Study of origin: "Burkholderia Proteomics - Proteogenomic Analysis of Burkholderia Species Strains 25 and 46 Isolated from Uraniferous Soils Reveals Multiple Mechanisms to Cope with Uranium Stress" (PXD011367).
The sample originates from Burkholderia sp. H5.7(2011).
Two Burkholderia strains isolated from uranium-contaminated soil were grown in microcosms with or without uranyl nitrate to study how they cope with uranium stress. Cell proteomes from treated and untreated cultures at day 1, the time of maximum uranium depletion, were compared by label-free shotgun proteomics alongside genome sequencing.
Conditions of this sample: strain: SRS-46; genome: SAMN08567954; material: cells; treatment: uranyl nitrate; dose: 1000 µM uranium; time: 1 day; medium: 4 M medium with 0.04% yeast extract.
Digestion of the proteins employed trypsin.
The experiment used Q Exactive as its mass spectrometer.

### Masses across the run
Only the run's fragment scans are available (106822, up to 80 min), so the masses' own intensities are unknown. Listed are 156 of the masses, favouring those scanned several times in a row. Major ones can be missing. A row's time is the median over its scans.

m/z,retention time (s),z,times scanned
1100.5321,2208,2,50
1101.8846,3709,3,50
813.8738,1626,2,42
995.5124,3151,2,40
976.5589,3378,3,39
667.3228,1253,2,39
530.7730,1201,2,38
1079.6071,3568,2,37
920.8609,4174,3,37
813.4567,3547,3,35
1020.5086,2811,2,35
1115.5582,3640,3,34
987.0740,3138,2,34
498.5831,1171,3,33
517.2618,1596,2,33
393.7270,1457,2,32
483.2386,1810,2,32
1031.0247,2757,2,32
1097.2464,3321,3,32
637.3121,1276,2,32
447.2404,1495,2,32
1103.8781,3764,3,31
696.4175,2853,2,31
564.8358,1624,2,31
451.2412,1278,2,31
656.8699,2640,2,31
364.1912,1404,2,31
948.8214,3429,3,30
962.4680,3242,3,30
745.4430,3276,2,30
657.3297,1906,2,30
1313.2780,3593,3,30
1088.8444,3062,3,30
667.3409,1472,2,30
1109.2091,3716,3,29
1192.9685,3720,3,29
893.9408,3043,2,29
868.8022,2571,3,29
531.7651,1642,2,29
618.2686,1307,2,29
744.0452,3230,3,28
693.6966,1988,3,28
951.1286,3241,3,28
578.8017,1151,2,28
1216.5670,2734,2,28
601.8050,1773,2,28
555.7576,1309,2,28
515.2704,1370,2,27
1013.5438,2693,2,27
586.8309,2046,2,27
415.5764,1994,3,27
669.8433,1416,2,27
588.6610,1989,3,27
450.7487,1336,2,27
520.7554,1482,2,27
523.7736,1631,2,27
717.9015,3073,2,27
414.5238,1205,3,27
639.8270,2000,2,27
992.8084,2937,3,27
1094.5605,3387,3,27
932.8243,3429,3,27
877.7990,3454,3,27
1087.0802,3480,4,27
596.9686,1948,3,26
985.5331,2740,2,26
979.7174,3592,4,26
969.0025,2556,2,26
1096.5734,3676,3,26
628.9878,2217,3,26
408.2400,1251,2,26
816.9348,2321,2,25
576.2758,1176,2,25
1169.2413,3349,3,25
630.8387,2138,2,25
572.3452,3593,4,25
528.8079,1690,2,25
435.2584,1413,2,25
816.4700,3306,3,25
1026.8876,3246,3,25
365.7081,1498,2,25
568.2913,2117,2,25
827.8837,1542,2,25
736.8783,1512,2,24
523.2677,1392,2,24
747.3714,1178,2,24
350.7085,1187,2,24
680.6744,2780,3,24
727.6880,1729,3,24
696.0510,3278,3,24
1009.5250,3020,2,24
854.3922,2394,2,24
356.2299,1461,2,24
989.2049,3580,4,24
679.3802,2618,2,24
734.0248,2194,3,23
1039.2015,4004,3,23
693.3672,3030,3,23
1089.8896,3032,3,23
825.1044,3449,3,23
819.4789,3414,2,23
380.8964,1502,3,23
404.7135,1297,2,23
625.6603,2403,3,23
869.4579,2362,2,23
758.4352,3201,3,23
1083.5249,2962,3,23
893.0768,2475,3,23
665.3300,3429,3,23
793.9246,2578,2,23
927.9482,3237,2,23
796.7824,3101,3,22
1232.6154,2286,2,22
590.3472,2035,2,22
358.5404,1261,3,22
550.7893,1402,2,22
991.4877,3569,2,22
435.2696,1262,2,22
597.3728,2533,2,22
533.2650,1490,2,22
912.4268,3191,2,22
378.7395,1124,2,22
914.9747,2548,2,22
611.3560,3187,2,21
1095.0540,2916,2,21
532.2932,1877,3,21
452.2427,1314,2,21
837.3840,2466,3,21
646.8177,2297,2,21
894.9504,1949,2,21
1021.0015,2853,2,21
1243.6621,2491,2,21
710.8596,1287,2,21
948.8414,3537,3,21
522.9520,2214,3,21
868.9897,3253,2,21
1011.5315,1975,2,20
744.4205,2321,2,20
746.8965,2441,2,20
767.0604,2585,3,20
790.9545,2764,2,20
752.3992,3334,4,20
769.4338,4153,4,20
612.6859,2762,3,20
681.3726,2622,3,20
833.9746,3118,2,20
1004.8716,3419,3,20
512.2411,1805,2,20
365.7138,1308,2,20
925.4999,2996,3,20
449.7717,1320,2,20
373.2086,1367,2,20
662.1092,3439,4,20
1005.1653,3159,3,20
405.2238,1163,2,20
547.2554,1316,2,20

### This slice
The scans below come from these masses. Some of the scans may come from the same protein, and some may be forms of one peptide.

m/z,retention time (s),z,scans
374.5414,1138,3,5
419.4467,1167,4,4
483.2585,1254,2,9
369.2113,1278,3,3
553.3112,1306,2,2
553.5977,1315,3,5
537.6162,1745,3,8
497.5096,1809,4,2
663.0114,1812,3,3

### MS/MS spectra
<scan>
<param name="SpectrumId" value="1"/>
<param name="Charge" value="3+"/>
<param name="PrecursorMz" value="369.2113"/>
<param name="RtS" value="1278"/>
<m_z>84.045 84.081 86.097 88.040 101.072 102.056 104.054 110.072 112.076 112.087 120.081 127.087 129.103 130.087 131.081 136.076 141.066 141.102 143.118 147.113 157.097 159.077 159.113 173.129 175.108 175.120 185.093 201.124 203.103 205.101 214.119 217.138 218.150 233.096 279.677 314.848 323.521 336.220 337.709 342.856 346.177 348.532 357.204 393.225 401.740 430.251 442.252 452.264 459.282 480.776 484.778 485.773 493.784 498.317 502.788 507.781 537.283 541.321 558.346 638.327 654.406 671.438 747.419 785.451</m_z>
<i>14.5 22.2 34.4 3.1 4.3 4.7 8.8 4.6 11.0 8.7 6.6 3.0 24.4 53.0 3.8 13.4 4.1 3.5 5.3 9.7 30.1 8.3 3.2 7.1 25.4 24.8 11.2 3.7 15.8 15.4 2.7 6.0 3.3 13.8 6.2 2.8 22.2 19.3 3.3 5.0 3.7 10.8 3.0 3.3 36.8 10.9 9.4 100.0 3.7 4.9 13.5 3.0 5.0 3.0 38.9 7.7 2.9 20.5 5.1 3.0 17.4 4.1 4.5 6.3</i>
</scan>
Peptide: TTTMIVQRR
Certainty: 99%
Assigned peaks:
84.045: Q-NH3 immonium
86.097: L/I immonium
101.072: Q immonium
104.054: M immonium
112.087: R-NH3 immonium
175.108: a2
175.120: y1
185.093: b2-H2O
203.103: b2
205.101: int TM-CO
233.096: int TM
279.677: y4^2
336.220: y5^2
346.177: int TMI
393.225: y6-NH3^2
401.740: y6^2
442.252: y3-NH3
452.264: y7^2
459.282: y3
493.784: y8-H2O^2
502.788: y8^2
541.321: y4-NH3
558.346: y4
654.406: y5-NH3
671.438: y5
785.451: y6-NH3

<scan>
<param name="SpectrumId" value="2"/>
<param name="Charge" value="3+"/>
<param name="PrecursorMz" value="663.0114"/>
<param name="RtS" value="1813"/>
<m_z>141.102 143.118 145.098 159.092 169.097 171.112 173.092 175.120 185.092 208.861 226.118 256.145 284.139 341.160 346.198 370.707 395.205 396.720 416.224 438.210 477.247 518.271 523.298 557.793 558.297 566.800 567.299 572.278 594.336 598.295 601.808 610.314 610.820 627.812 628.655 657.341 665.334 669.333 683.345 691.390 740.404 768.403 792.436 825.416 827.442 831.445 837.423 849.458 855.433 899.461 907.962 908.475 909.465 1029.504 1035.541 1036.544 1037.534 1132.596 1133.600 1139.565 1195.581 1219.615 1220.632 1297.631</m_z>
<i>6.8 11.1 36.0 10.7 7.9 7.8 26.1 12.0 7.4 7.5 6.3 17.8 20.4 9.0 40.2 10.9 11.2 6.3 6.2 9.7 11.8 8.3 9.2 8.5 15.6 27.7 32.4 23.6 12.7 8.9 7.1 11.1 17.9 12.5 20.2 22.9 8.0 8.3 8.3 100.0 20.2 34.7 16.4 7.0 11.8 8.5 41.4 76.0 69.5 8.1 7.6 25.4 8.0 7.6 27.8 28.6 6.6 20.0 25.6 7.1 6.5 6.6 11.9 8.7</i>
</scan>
Peptide: TAAGRDPVSPWGTPAKGYR
Certainty: 99%
Assigned peaks:
141.102: int PA-CO
145.098: a2
159.092: W immonium
169.097: int PA
173.092: b2
175.120: y1
185.092: int SP
226.118: b3-H2O
256.145: int PW-CO
284.139: int PW
341.160: int PWG
346.198: y6^2
395.205: y3
396.720: y7^2
416.224: y8-H2O^2
518.271: y9^2
523.298: y4
557.793: y10-H2O^2
566.800: y10^2
567.299: y10^2 iso1
572.278: b6
594.336: y5
598.295: b12^2
601.808: y11-NH3^2
610.314: y11^2
657.341: precursor-NH3^3
669.333: b7
691.390: y6
740.404: a8
768.403: b8
792.436: y7
825.416: b17^2
827.442: a9
831.445: y8-H2O
837.423: b9-H2O
849.458: y8
855.433: b9
899.461: y17-NH3^2
907.962: y17^2
1035.541: y9
1036.544: y9 iso1
1132.596: y10
1133.600: y10 iso1
1195.581: b12
1219.615: y11

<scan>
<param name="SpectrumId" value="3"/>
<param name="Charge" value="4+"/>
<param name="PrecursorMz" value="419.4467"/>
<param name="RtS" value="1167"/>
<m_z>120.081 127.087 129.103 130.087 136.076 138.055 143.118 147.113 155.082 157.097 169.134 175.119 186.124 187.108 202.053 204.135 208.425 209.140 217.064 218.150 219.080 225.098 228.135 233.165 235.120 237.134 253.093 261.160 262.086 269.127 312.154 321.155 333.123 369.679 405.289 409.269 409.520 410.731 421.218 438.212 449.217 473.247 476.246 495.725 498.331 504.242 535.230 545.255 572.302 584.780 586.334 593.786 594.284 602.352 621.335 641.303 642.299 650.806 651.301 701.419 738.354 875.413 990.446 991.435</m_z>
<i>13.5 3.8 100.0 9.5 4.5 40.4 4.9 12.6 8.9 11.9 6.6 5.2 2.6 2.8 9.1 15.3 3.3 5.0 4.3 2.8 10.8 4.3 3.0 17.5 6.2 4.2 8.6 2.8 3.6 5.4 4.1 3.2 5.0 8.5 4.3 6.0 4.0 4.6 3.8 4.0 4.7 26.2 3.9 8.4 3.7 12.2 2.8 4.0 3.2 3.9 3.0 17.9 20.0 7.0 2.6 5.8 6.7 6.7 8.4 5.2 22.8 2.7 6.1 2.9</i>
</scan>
Peptide: GVAM[+15.9949]NPVDHPHGGGEGK
Certainty: 99%
Assigned peaks:
129.103: a2
130.087: y1-NH3
147.113: y1
157.097: b2
186.124: y2-H2O
187.108: y2-NH3
204.135: y2
219.080: int AM[+15.9949]
225.098: int DH-CO
228.135: b3
235.120: int HP
253.093: int DH
262.086: int M[+15.9949]N
312.154: int PVD
321.155: y7^2
333.123: int AM[+15.9949]N
369.679: y8^2
438.212: y9^2
449.217: int PVDH
495.725: y10^2
504.242: y6
535.230: int PHGGGE
545.255: y11^2
584.780: y12-H2O^2
593.786: y12^2
594.284: y12^2 iso1
621.335: b7-CH4SO
641.303: y7
642.299: y13-NH3^2
650.806: y13^2
738.354: y8
875.413: y9
990.446: y10

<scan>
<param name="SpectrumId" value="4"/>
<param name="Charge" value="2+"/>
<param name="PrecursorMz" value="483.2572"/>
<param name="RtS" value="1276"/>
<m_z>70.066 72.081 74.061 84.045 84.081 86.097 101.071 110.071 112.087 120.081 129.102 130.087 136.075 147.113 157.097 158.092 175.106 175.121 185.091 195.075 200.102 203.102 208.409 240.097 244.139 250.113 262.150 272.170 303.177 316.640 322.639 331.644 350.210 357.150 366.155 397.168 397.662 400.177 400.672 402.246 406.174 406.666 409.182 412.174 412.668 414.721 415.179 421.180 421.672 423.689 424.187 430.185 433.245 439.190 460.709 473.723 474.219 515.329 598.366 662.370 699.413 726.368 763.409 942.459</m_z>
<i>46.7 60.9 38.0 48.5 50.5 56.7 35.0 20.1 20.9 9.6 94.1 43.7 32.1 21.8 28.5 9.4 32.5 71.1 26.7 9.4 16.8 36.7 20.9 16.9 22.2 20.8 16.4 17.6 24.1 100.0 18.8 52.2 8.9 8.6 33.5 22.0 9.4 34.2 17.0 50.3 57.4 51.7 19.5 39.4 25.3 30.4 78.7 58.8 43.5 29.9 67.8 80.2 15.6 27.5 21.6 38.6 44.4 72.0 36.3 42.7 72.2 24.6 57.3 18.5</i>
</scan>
Peptide: TTTM[+15.9949]IVQR
Certainty: 99%
Assigned peaks:
72.081: V immonium
74.061: a1
84.045: Q-NH3 immonium
86.097: L/I immonium
101.071: Q immonium
112.087: R-NH3 immonium
158.092: y1-NH3
175.106: a2
175.121: y1
185.091: b2-H2O
203.102: b2
303.177: y2
402.246: y3
515.329: y4
598.366: y5-CH4SO
662.370: y5
699.413: y6-CH4SO
763.409: y6

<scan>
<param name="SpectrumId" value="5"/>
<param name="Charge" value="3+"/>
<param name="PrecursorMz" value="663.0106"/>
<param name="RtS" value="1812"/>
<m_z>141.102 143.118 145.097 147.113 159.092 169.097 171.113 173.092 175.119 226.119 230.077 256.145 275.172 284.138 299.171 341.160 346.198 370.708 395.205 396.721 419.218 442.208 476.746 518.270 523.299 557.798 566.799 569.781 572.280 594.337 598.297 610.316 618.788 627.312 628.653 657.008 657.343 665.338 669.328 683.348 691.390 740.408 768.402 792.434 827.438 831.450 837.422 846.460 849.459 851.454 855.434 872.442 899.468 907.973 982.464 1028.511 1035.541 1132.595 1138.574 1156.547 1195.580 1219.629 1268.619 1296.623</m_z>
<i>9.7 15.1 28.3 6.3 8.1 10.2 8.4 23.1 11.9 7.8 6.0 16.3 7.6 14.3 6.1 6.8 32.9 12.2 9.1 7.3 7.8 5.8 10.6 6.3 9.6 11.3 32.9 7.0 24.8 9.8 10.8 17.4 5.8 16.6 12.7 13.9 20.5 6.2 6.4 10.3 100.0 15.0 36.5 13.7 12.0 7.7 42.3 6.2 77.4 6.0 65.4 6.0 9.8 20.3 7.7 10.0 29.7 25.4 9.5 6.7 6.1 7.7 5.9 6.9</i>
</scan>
Same precursor as scan 2 and at about the same time. Shared peaks include that scan's y8, y9, y9^2, y10, y10^2, y11, y11^2 and y17^2.
Peptide: TAAGRDPVSPWGTPAKGYR
Certainty: 99%
Assigned peaks:
141.102: int PA-CO
145.097: a2
159.092: W immonium
169.097: int PA
173.092: b2
175.119: y1
226.119: b3-H2O
256.145: int PW-CO
284.138: int PW
341.160: int PWG
346.198: y6^2
395.205: y3
396.721: y7^2
419.218: b9-H2O^2
442.208: int PWGT
476.746: b10^2
518.270: y9^2
523.299: y4
557.798: y10-H2O^2
566.799: y10^2
569.781: b11^2
572.280: b6
594.337: y5
598.297: b12^2
610.316: y11^2
657.008: precursor-H2O^3
657.343: precursor-NH3^3
669.328: b7
691.390: y6
740.408: a8
768.402: b8
792.434: y7
827.438: a9
831.450: y8-H2O
837.422: b9-H2O
849.459: y8
855.434: b9
872.442: y16^2
907.973: y17^2
1035.541: y9
1132.595: y10
1138.574: b11
1195.580: b12
1219.629: y11
1296.623: b13

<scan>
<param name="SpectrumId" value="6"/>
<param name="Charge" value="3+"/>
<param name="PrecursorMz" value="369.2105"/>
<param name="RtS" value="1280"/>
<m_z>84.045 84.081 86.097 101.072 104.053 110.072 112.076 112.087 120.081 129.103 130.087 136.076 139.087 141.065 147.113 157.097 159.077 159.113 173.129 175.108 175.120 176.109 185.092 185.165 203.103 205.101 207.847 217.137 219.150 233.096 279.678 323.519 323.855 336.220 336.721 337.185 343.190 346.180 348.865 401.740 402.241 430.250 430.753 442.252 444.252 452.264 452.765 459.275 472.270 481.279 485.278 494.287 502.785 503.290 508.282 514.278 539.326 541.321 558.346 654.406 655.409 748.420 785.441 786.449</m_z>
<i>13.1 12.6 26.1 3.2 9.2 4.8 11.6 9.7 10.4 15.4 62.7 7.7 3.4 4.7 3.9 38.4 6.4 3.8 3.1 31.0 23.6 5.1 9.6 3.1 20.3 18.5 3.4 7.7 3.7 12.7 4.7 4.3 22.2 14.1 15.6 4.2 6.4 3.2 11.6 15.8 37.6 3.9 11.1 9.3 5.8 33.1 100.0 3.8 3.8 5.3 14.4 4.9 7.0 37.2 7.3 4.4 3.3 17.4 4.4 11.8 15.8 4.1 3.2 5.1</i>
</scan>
The same precursor as scan 1 and at about the same time. Recurring here: that scan's y1, y3, y4, y4^2, y5^2, y6^2, y7^2 and y8^2.
Peptide: TTTMIVQRR
Certainty: 99%
Assigned peaks:
84.045: Q-NH3 immonium
86.097: L/I immonium
101.072: Q immonium
104.053: M immonium
112.087: R-NH3 immonium
175.108: a2
175.120: y1
185.092: b2-H2O
203.103: b2
279.678: y4^2
336.220: y5^2
346.180: int TMI
401.740: y6^2
442.252: y3-NH3
452.264: y7^2
459.275: y3
502.785: y8^2
541.321: y4-NH3
558.346: y4
654.406: y5-NH3
785.441: y6-NH3

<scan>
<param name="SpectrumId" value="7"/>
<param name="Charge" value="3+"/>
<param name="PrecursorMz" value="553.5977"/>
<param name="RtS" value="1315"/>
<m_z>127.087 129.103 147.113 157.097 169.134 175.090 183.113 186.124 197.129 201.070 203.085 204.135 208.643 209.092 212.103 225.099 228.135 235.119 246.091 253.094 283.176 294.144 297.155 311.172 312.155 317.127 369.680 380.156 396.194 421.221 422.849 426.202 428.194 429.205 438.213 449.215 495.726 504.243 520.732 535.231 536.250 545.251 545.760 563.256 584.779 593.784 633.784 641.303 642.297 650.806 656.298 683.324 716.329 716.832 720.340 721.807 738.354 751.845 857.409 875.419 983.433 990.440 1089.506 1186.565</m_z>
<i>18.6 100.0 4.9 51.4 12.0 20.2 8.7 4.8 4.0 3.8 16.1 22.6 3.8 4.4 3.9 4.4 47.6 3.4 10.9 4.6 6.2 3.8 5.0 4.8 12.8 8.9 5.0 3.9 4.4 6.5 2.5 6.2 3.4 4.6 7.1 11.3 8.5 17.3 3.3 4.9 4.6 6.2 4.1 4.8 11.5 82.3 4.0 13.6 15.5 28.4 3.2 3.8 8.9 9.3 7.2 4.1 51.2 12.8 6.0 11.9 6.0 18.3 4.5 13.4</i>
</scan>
Compared with scan 3, this peptide measures about 15.99 Da lighter. The peaks in common include scan 3's y8, y8^2, y9, y9^2, y10, y10^2, y12^2 and y13^2.
Peptide: GVAMNPVDHPHGGGEGK
Certainty: 99%
Assigned peaks:
129.103: a2
147.113: y1
157.097: b2
169.134: int PV-CO
175.090: int AM-CO
186.124: y2-H2O
197.129: int PV
203.085: int AM
204.135: y2
212.103: int NP
225.099: int DH-CO
228.135: b3
235.119: int HP
246.091: int MN
253.094: int DH
311.172: int NPV
312.155: int PVD
317.127: int AMN
369.680: y8^2
426.202: int NPVD
438.213: y9^2
449.215: int PVDH
495.726: y10^2
504.243: y6
535.231: int PHGGGE
536.250: y11-H2O^2
584.779: y12-H2O^2
593.784: y12^2
641.303: y7
642.297: y13-NH3^2
650.806: y13^2
683.324: int PVDHPH
716.329: y14^2
716.832: y14^2 iso1
720.340: y8-H2O
738.354: y8
751.845: y15^2
857.409: y9-H2O
875.419: y9
990.440: y10
1089.506: y11
1186.565: y12

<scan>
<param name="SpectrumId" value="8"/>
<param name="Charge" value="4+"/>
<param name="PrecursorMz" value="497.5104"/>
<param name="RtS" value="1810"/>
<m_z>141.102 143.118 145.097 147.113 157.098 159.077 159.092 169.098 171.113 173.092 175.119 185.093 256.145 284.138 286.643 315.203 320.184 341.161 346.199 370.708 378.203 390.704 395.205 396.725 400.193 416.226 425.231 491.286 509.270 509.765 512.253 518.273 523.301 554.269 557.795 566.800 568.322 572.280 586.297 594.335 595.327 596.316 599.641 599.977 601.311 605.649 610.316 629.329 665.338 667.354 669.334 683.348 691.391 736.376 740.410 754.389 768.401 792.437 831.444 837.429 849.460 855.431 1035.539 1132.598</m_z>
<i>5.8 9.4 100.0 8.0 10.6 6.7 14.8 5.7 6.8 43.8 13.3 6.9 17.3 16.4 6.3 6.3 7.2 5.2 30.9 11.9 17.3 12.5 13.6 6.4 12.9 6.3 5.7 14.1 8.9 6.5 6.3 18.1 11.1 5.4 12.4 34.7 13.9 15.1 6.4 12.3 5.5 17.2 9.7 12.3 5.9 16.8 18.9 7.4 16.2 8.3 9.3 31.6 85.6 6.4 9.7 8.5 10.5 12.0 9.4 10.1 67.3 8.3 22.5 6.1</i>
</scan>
The same neutral mass as scan 2, at another charge and at about the same time. Recurring here: that scan's y7, y7^2, y8, y9, y9^2, y10, y10^2 and y11^2.
Peptide: TAAGRDPVSPWGTPAKGYR
Certainty: 99%
Assigned peaks:
141.102: int PA-CO
145.097: a2
157.098: int SP-CO
159.077: int GT
159.092: W immonium
169.098: int PA
173.092: b2
175.119: y1
185.093: int SP
256.145: int PW-CO
284.138: int PW
286.643: b6^2
341.161: int PWG
346.199: y6^2
378.203: y10^3
395.205: y3
396.725: y7^2
400.193: int AGRD
416.226: y8-H2O^2
425.231: y8^2
509.270: y9-H2O^2
509.765: y9-NH3^2
518.273: y9^2
523.301: y4
554.269: b6-H2O
557.795: y10-H2O^2
566.800: y10^2
572.280: b6
594.335: y5
601.311: y11-H2O^2
605.649: y17^3
610.316: y11^2
629.329: y18^3
669.334: b7
691.391: y6
740.410: a8
768.401: b8
792.437: y7
831.444: y8-H2O
837.429: b9-H2O
849.460: y8
855.431: b9
1035.539: y9
1132.598: y10

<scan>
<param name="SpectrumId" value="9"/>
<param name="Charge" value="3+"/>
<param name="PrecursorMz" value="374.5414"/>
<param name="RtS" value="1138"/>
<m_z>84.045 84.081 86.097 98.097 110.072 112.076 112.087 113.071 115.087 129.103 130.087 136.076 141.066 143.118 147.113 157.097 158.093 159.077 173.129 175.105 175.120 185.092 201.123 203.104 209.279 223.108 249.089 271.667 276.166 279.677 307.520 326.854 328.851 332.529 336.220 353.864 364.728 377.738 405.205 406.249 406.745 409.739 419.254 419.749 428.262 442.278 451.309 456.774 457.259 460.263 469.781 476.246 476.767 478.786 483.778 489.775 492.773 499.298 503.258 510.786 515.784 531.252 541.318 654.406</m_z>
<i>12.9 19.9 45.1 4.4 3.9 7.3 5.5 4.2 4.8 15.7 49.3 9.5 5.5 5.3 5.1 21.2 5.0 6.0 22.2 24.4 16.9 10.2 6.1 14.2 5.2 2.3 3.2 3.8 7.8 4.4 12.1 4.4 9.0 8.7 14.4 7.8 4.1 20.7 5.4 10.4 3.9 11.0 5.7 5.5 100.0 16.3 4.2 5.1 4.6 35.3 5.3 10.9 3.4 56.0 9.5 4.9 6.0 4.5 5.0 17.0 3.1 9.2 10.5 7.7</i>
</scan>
Relative to scan 1, the neutral mass is about 15.99 Da heavier. The peaks in common include that scan's b2, y1, y4^2 and y5^2. Shifted by that mass, divided by the ion's charge: scan 1's y6^2 to 409.739, y7^2 to 460.263, y8^2 to 510.786.
Peptide: TTTM[+15.9949]IVQRR
Certainty: 99%
Assigned peaks:
84.045: Q-NH3 immonium
86.097: L/I immonium
112.087: R-NH3 immonium
158.093: y1-NH3
175.120: y1
185.092: b2-H2O
203.104: b2
279.677: y4^2
336.220: y5^2
377.738: y6-CH4SO^2
409.739: y6^2
428.262: y7-CH4SO^2
460.263: y7^2
478.786: y8-CH4SO^2
510.786: y8^2
541.318: y4-NH3
654.406: y5-NH3

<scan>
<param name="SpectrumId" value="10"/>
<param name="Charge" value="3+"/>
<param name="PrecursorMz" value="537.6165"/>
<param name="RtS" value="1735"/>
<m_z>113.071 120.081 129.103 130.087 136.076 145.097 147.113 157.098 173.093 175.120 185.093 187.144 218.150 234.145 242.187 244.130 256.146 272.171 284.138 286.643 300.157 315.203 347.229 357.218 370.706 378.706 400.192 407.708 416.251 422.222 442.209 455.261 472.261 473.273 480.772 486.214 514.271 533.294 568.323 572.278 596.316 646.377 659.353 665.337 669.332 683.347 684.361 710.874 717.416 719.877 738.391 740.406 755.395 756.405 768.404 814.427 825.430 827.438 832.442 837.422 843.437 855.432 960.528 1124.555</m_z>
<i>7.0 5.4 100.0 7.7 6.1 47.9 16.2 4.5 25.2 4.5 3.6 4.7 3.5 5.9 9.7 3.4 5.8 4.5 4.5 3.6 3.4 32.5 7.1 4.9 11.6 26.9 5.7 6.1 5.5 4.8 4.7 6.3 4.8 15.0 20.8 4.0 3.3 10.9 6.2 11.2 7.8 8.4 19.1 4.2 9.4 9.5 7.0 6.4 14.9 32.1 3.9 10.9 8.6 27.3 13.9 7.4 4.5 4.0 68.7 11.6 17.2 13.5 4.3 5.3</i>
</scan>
Against scan 5, the neutral mass is about 376.18 Da lighter. Recurring here: that scan's b2, b6, b7, b8 and b9. Moved by the same mass: scan 5's y4 to 147.113 (y1 here), y5 to 218.150 (y2 here), y6 to 315.203 (y3 here), y7 to 416.251 (y4 here), y8 to 473.273 (y5 here).
Peptide: TAAGRDPVSPWGTPAK
Certainty: 99%
Assigned peaks:
129.103: y1-H2O
130.087: y1-NH3
145.097: a2
147.113: y1
157.098: int SP-CO
173.093: b2
185.093: int SP
218.150: y2
244.130: b3
256.146: int PW-CO
284.138: int PW
286.643: b6^2
315.203: y3
378.706: y7^2
400.192: int AGRD
416.251: y4
422.222: y8^2
442.209: int PWGT
455.261: y5-H2O
473.273: y5
572.278: b6
659.353: y6
669.332: b7
684.361: y13^2
710.874: y14-H2O^2
719.877: y14^2
738.391: y7-H2O
740.406: a8
755.395: y15^2
756.405: y7
768.404: b8
825.430: y8-H2O
827.438: a9
837.422: b9-H2O
843.437: y8
855.432: b9

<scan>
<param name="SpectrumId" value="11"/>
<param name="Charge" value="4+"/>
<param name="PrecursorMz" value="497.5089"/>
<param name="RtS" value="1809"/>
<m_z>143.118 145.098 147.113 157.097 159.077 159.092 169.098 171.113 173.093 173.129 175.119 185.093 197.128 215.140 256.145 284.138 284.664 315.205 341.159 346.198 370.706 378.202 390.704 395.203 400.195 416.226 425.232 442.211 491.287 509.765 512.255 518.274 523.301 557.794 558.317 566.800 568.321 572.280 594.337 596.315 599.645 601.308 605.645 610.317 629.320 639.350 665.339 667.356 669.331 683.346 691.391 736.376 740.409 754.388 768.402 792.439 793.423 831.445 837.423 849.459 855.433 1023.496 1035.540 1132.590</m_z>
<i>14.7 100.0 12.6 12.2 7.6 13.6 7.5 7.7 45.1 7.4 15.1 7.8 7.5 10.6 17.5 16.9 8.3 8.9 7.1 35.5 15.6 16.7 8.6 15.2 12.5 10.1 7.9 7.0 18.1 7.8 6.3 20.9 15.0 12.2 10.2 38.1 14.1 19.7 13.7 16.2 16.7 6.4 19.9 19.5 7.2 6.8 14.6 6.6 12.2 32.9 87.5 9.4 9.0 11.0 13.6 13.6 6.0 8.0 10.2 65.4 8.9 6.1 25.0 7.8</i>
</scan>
Same neutral mass as scan 5, in a different charge state and at about the same time. Shared peaks include that scan's y6^2, y7, y8, y9, y9^2, y10, y10^2 and y11^2.
Peptide: TAAGRDPVSPWGTPAKGYR
Certainty: 99%
Assigned peaks:
145.098: a2
157.097: int SP-CO
159.077: int GT
159.092: W immonium
169.098: int PA
173.093: b2
175.119: y1
185.093: int SP
197.128: int PV
256.145: int PW-CO
284.138: int PW
341.159: int PWG
346.198: y6^2
378.202: y10^3
395.203: y3
400.195: int AGRD
416.226: y8-H2O^2
425.232: y8^2
442.211: int PWGT
509.765: y9-NH3^2
518.274: y9^2
523.301: y4
557.794: y10-H2O^2
566.800: y10^2
572.280: b6
594.337: y5
601.308: y11-H2O^2
605.645: y17^3
610.317: y11^2
669.331: b7
691.391: y6
740.409: a8
768.402: b8
792.439: y7
831.445: y8-H2O
837.423: b9-H2O
849.459: y8
855.433: b9
1035.540: y9
1132.590: y10

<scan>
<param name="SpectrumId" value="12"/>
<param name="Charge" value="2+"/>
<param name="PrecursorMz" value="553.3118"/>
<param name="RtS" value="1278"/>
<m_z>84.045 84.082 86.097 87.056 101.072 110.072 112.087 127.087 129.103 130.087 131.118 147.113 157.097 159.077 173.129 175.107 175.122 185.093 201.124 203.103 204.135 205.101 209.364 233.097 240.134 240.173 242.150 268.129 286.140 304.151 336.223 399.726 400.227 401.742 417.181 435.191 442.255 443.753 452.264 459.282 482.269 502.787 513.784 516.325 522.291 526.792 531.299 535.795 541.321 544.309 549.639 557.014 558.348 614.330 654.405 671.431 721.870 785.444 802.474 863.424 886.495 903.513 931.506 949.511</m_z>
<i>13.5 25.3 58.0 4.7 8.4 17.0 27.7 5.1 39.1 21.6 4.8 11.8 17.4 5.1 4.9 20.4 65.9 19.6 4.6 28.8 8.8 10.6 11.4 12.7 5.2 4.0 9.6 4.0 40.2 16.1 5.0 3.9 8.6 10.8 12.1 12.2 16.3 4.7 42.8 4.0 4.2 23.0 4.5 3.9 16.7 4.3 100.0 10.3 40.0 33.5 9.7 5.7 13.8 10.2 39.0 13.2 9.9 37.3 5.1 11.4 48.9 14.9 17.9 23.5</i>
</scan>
Same neutral mass as scan 6, in a different charge state and at about the same time. Shared peaks include that scan's b2, y1, y3, y4, y5^2, y6^2, y7^2 and y8^2.
Peptide: TTTMIVQRR
Certainty: 99%
Assigned peaks:
84.045: Q-NH3 immonium
86.097: L/I immonium
101.072: Q immonium
112.087: R-NH3 immonium
175.107: a2
175.122: y1
185.093: b2-H2O
203.103: b2
205.101: int TM-CO
233.097: int TM
286.140: b3-H2O
304.151: b3
336.223: y5^2
401.742: y6^2
417.181: b4-H2O
435.191: b4
442.255: y3-NH3
443.753: y7-NH3^2
452.264: y7^2
459.282: y3
502.787: y8^2
541.321: y4-NH3
544.309: precursor-H2O^2
558.348: y4
654.405: y5-NH3
671.431: y5
785.444: y6-NH3
802.474: y6
886.495: y7-NH3
903.513: y7
931.506: b8

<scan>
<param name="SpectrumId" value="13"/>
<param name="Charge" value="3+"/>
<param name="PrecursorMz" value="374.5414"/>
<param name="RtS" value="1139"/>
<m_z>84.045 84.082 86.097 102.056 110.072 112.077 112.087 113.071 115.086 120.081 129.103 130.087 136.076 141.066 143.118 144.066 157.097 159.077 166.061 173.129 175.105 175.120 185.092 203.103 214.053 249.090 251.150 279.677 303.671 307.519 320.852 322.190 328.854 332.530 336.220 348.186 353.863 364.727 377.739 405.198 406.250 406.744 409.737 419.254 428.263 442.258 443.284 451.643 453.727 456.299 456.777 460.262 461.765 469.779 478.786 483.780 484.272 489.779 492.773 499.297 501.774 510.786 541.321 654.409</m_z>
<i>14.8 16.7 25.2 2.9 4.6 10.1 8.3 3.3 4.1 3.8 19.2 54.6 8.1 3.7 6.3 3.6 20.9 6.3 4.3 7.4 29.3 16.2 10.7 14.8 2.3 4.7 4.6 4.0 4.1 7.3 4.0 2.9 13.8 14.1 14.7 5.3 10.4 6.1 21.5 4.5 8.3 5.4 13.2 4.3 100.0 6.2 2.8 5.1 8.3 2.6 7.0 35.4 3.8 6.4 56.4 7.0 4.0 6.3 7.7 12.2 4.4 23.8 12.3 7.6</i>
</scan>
Same precursor as scan 9 and at about the same time. Recurring here: that scan's b2, y1, y4^2, y5^2, y6^2, y7^2 and y8^2.
Peptide: TTTM[+15.9949]IVQRR
Certainty: 99%
Assigned peaks:
84.045: Q-NH3 immonium
86.097: L/I immonium
112.087: R-NH3 immonium
175.120: y1
185.092: b2-H2O
203.103: b2
279.677: y4^2
336.220: y5^2
377.739: y6-CH4SO^2
409.737: y6^2
428.263: y7-CH4SO^2
460.262: y7^2
478.786: y8-CH4SO^2
510.786: y8^2
541.321: y4-NH3
654.409: y5-NH3

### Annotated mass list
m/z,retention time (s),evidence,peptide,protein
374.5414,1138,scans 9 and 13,TTTM[+15.9949]IVQRR,rplB
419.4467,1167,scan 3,GVAM[+15.9949]NPVDHPHGGGEGK,rplB
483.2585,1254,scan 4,TTTM[+15.9949]IVQR,rplB
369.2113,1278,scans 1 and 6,TTTMIVQRR,rplB
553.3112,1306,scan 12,TTTMIVQRR,rplB
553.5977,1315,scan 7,GVAMNPVDHPHGGGEGK,rplB
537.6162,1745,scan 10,TAAGRDPVSPWGTPAK,rplB
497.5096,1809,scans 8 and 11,TAAGRDPVSPWGTPAKGYR,rplB
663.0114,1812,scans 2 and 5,TAAGRDPVSPWGTPAKGYR,rplB

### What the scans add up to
- Scans 1, 2, 3, 4, 5, 6, 7, 8, 9, 10, 11, 12 and 13: 5 peptides of Large ribosomal subunit protein uL2 (rplB, A0A124R6Y8, Burkholderia ubonensis). These scans cover residues 222-257 and 264-272 of its 275 residues.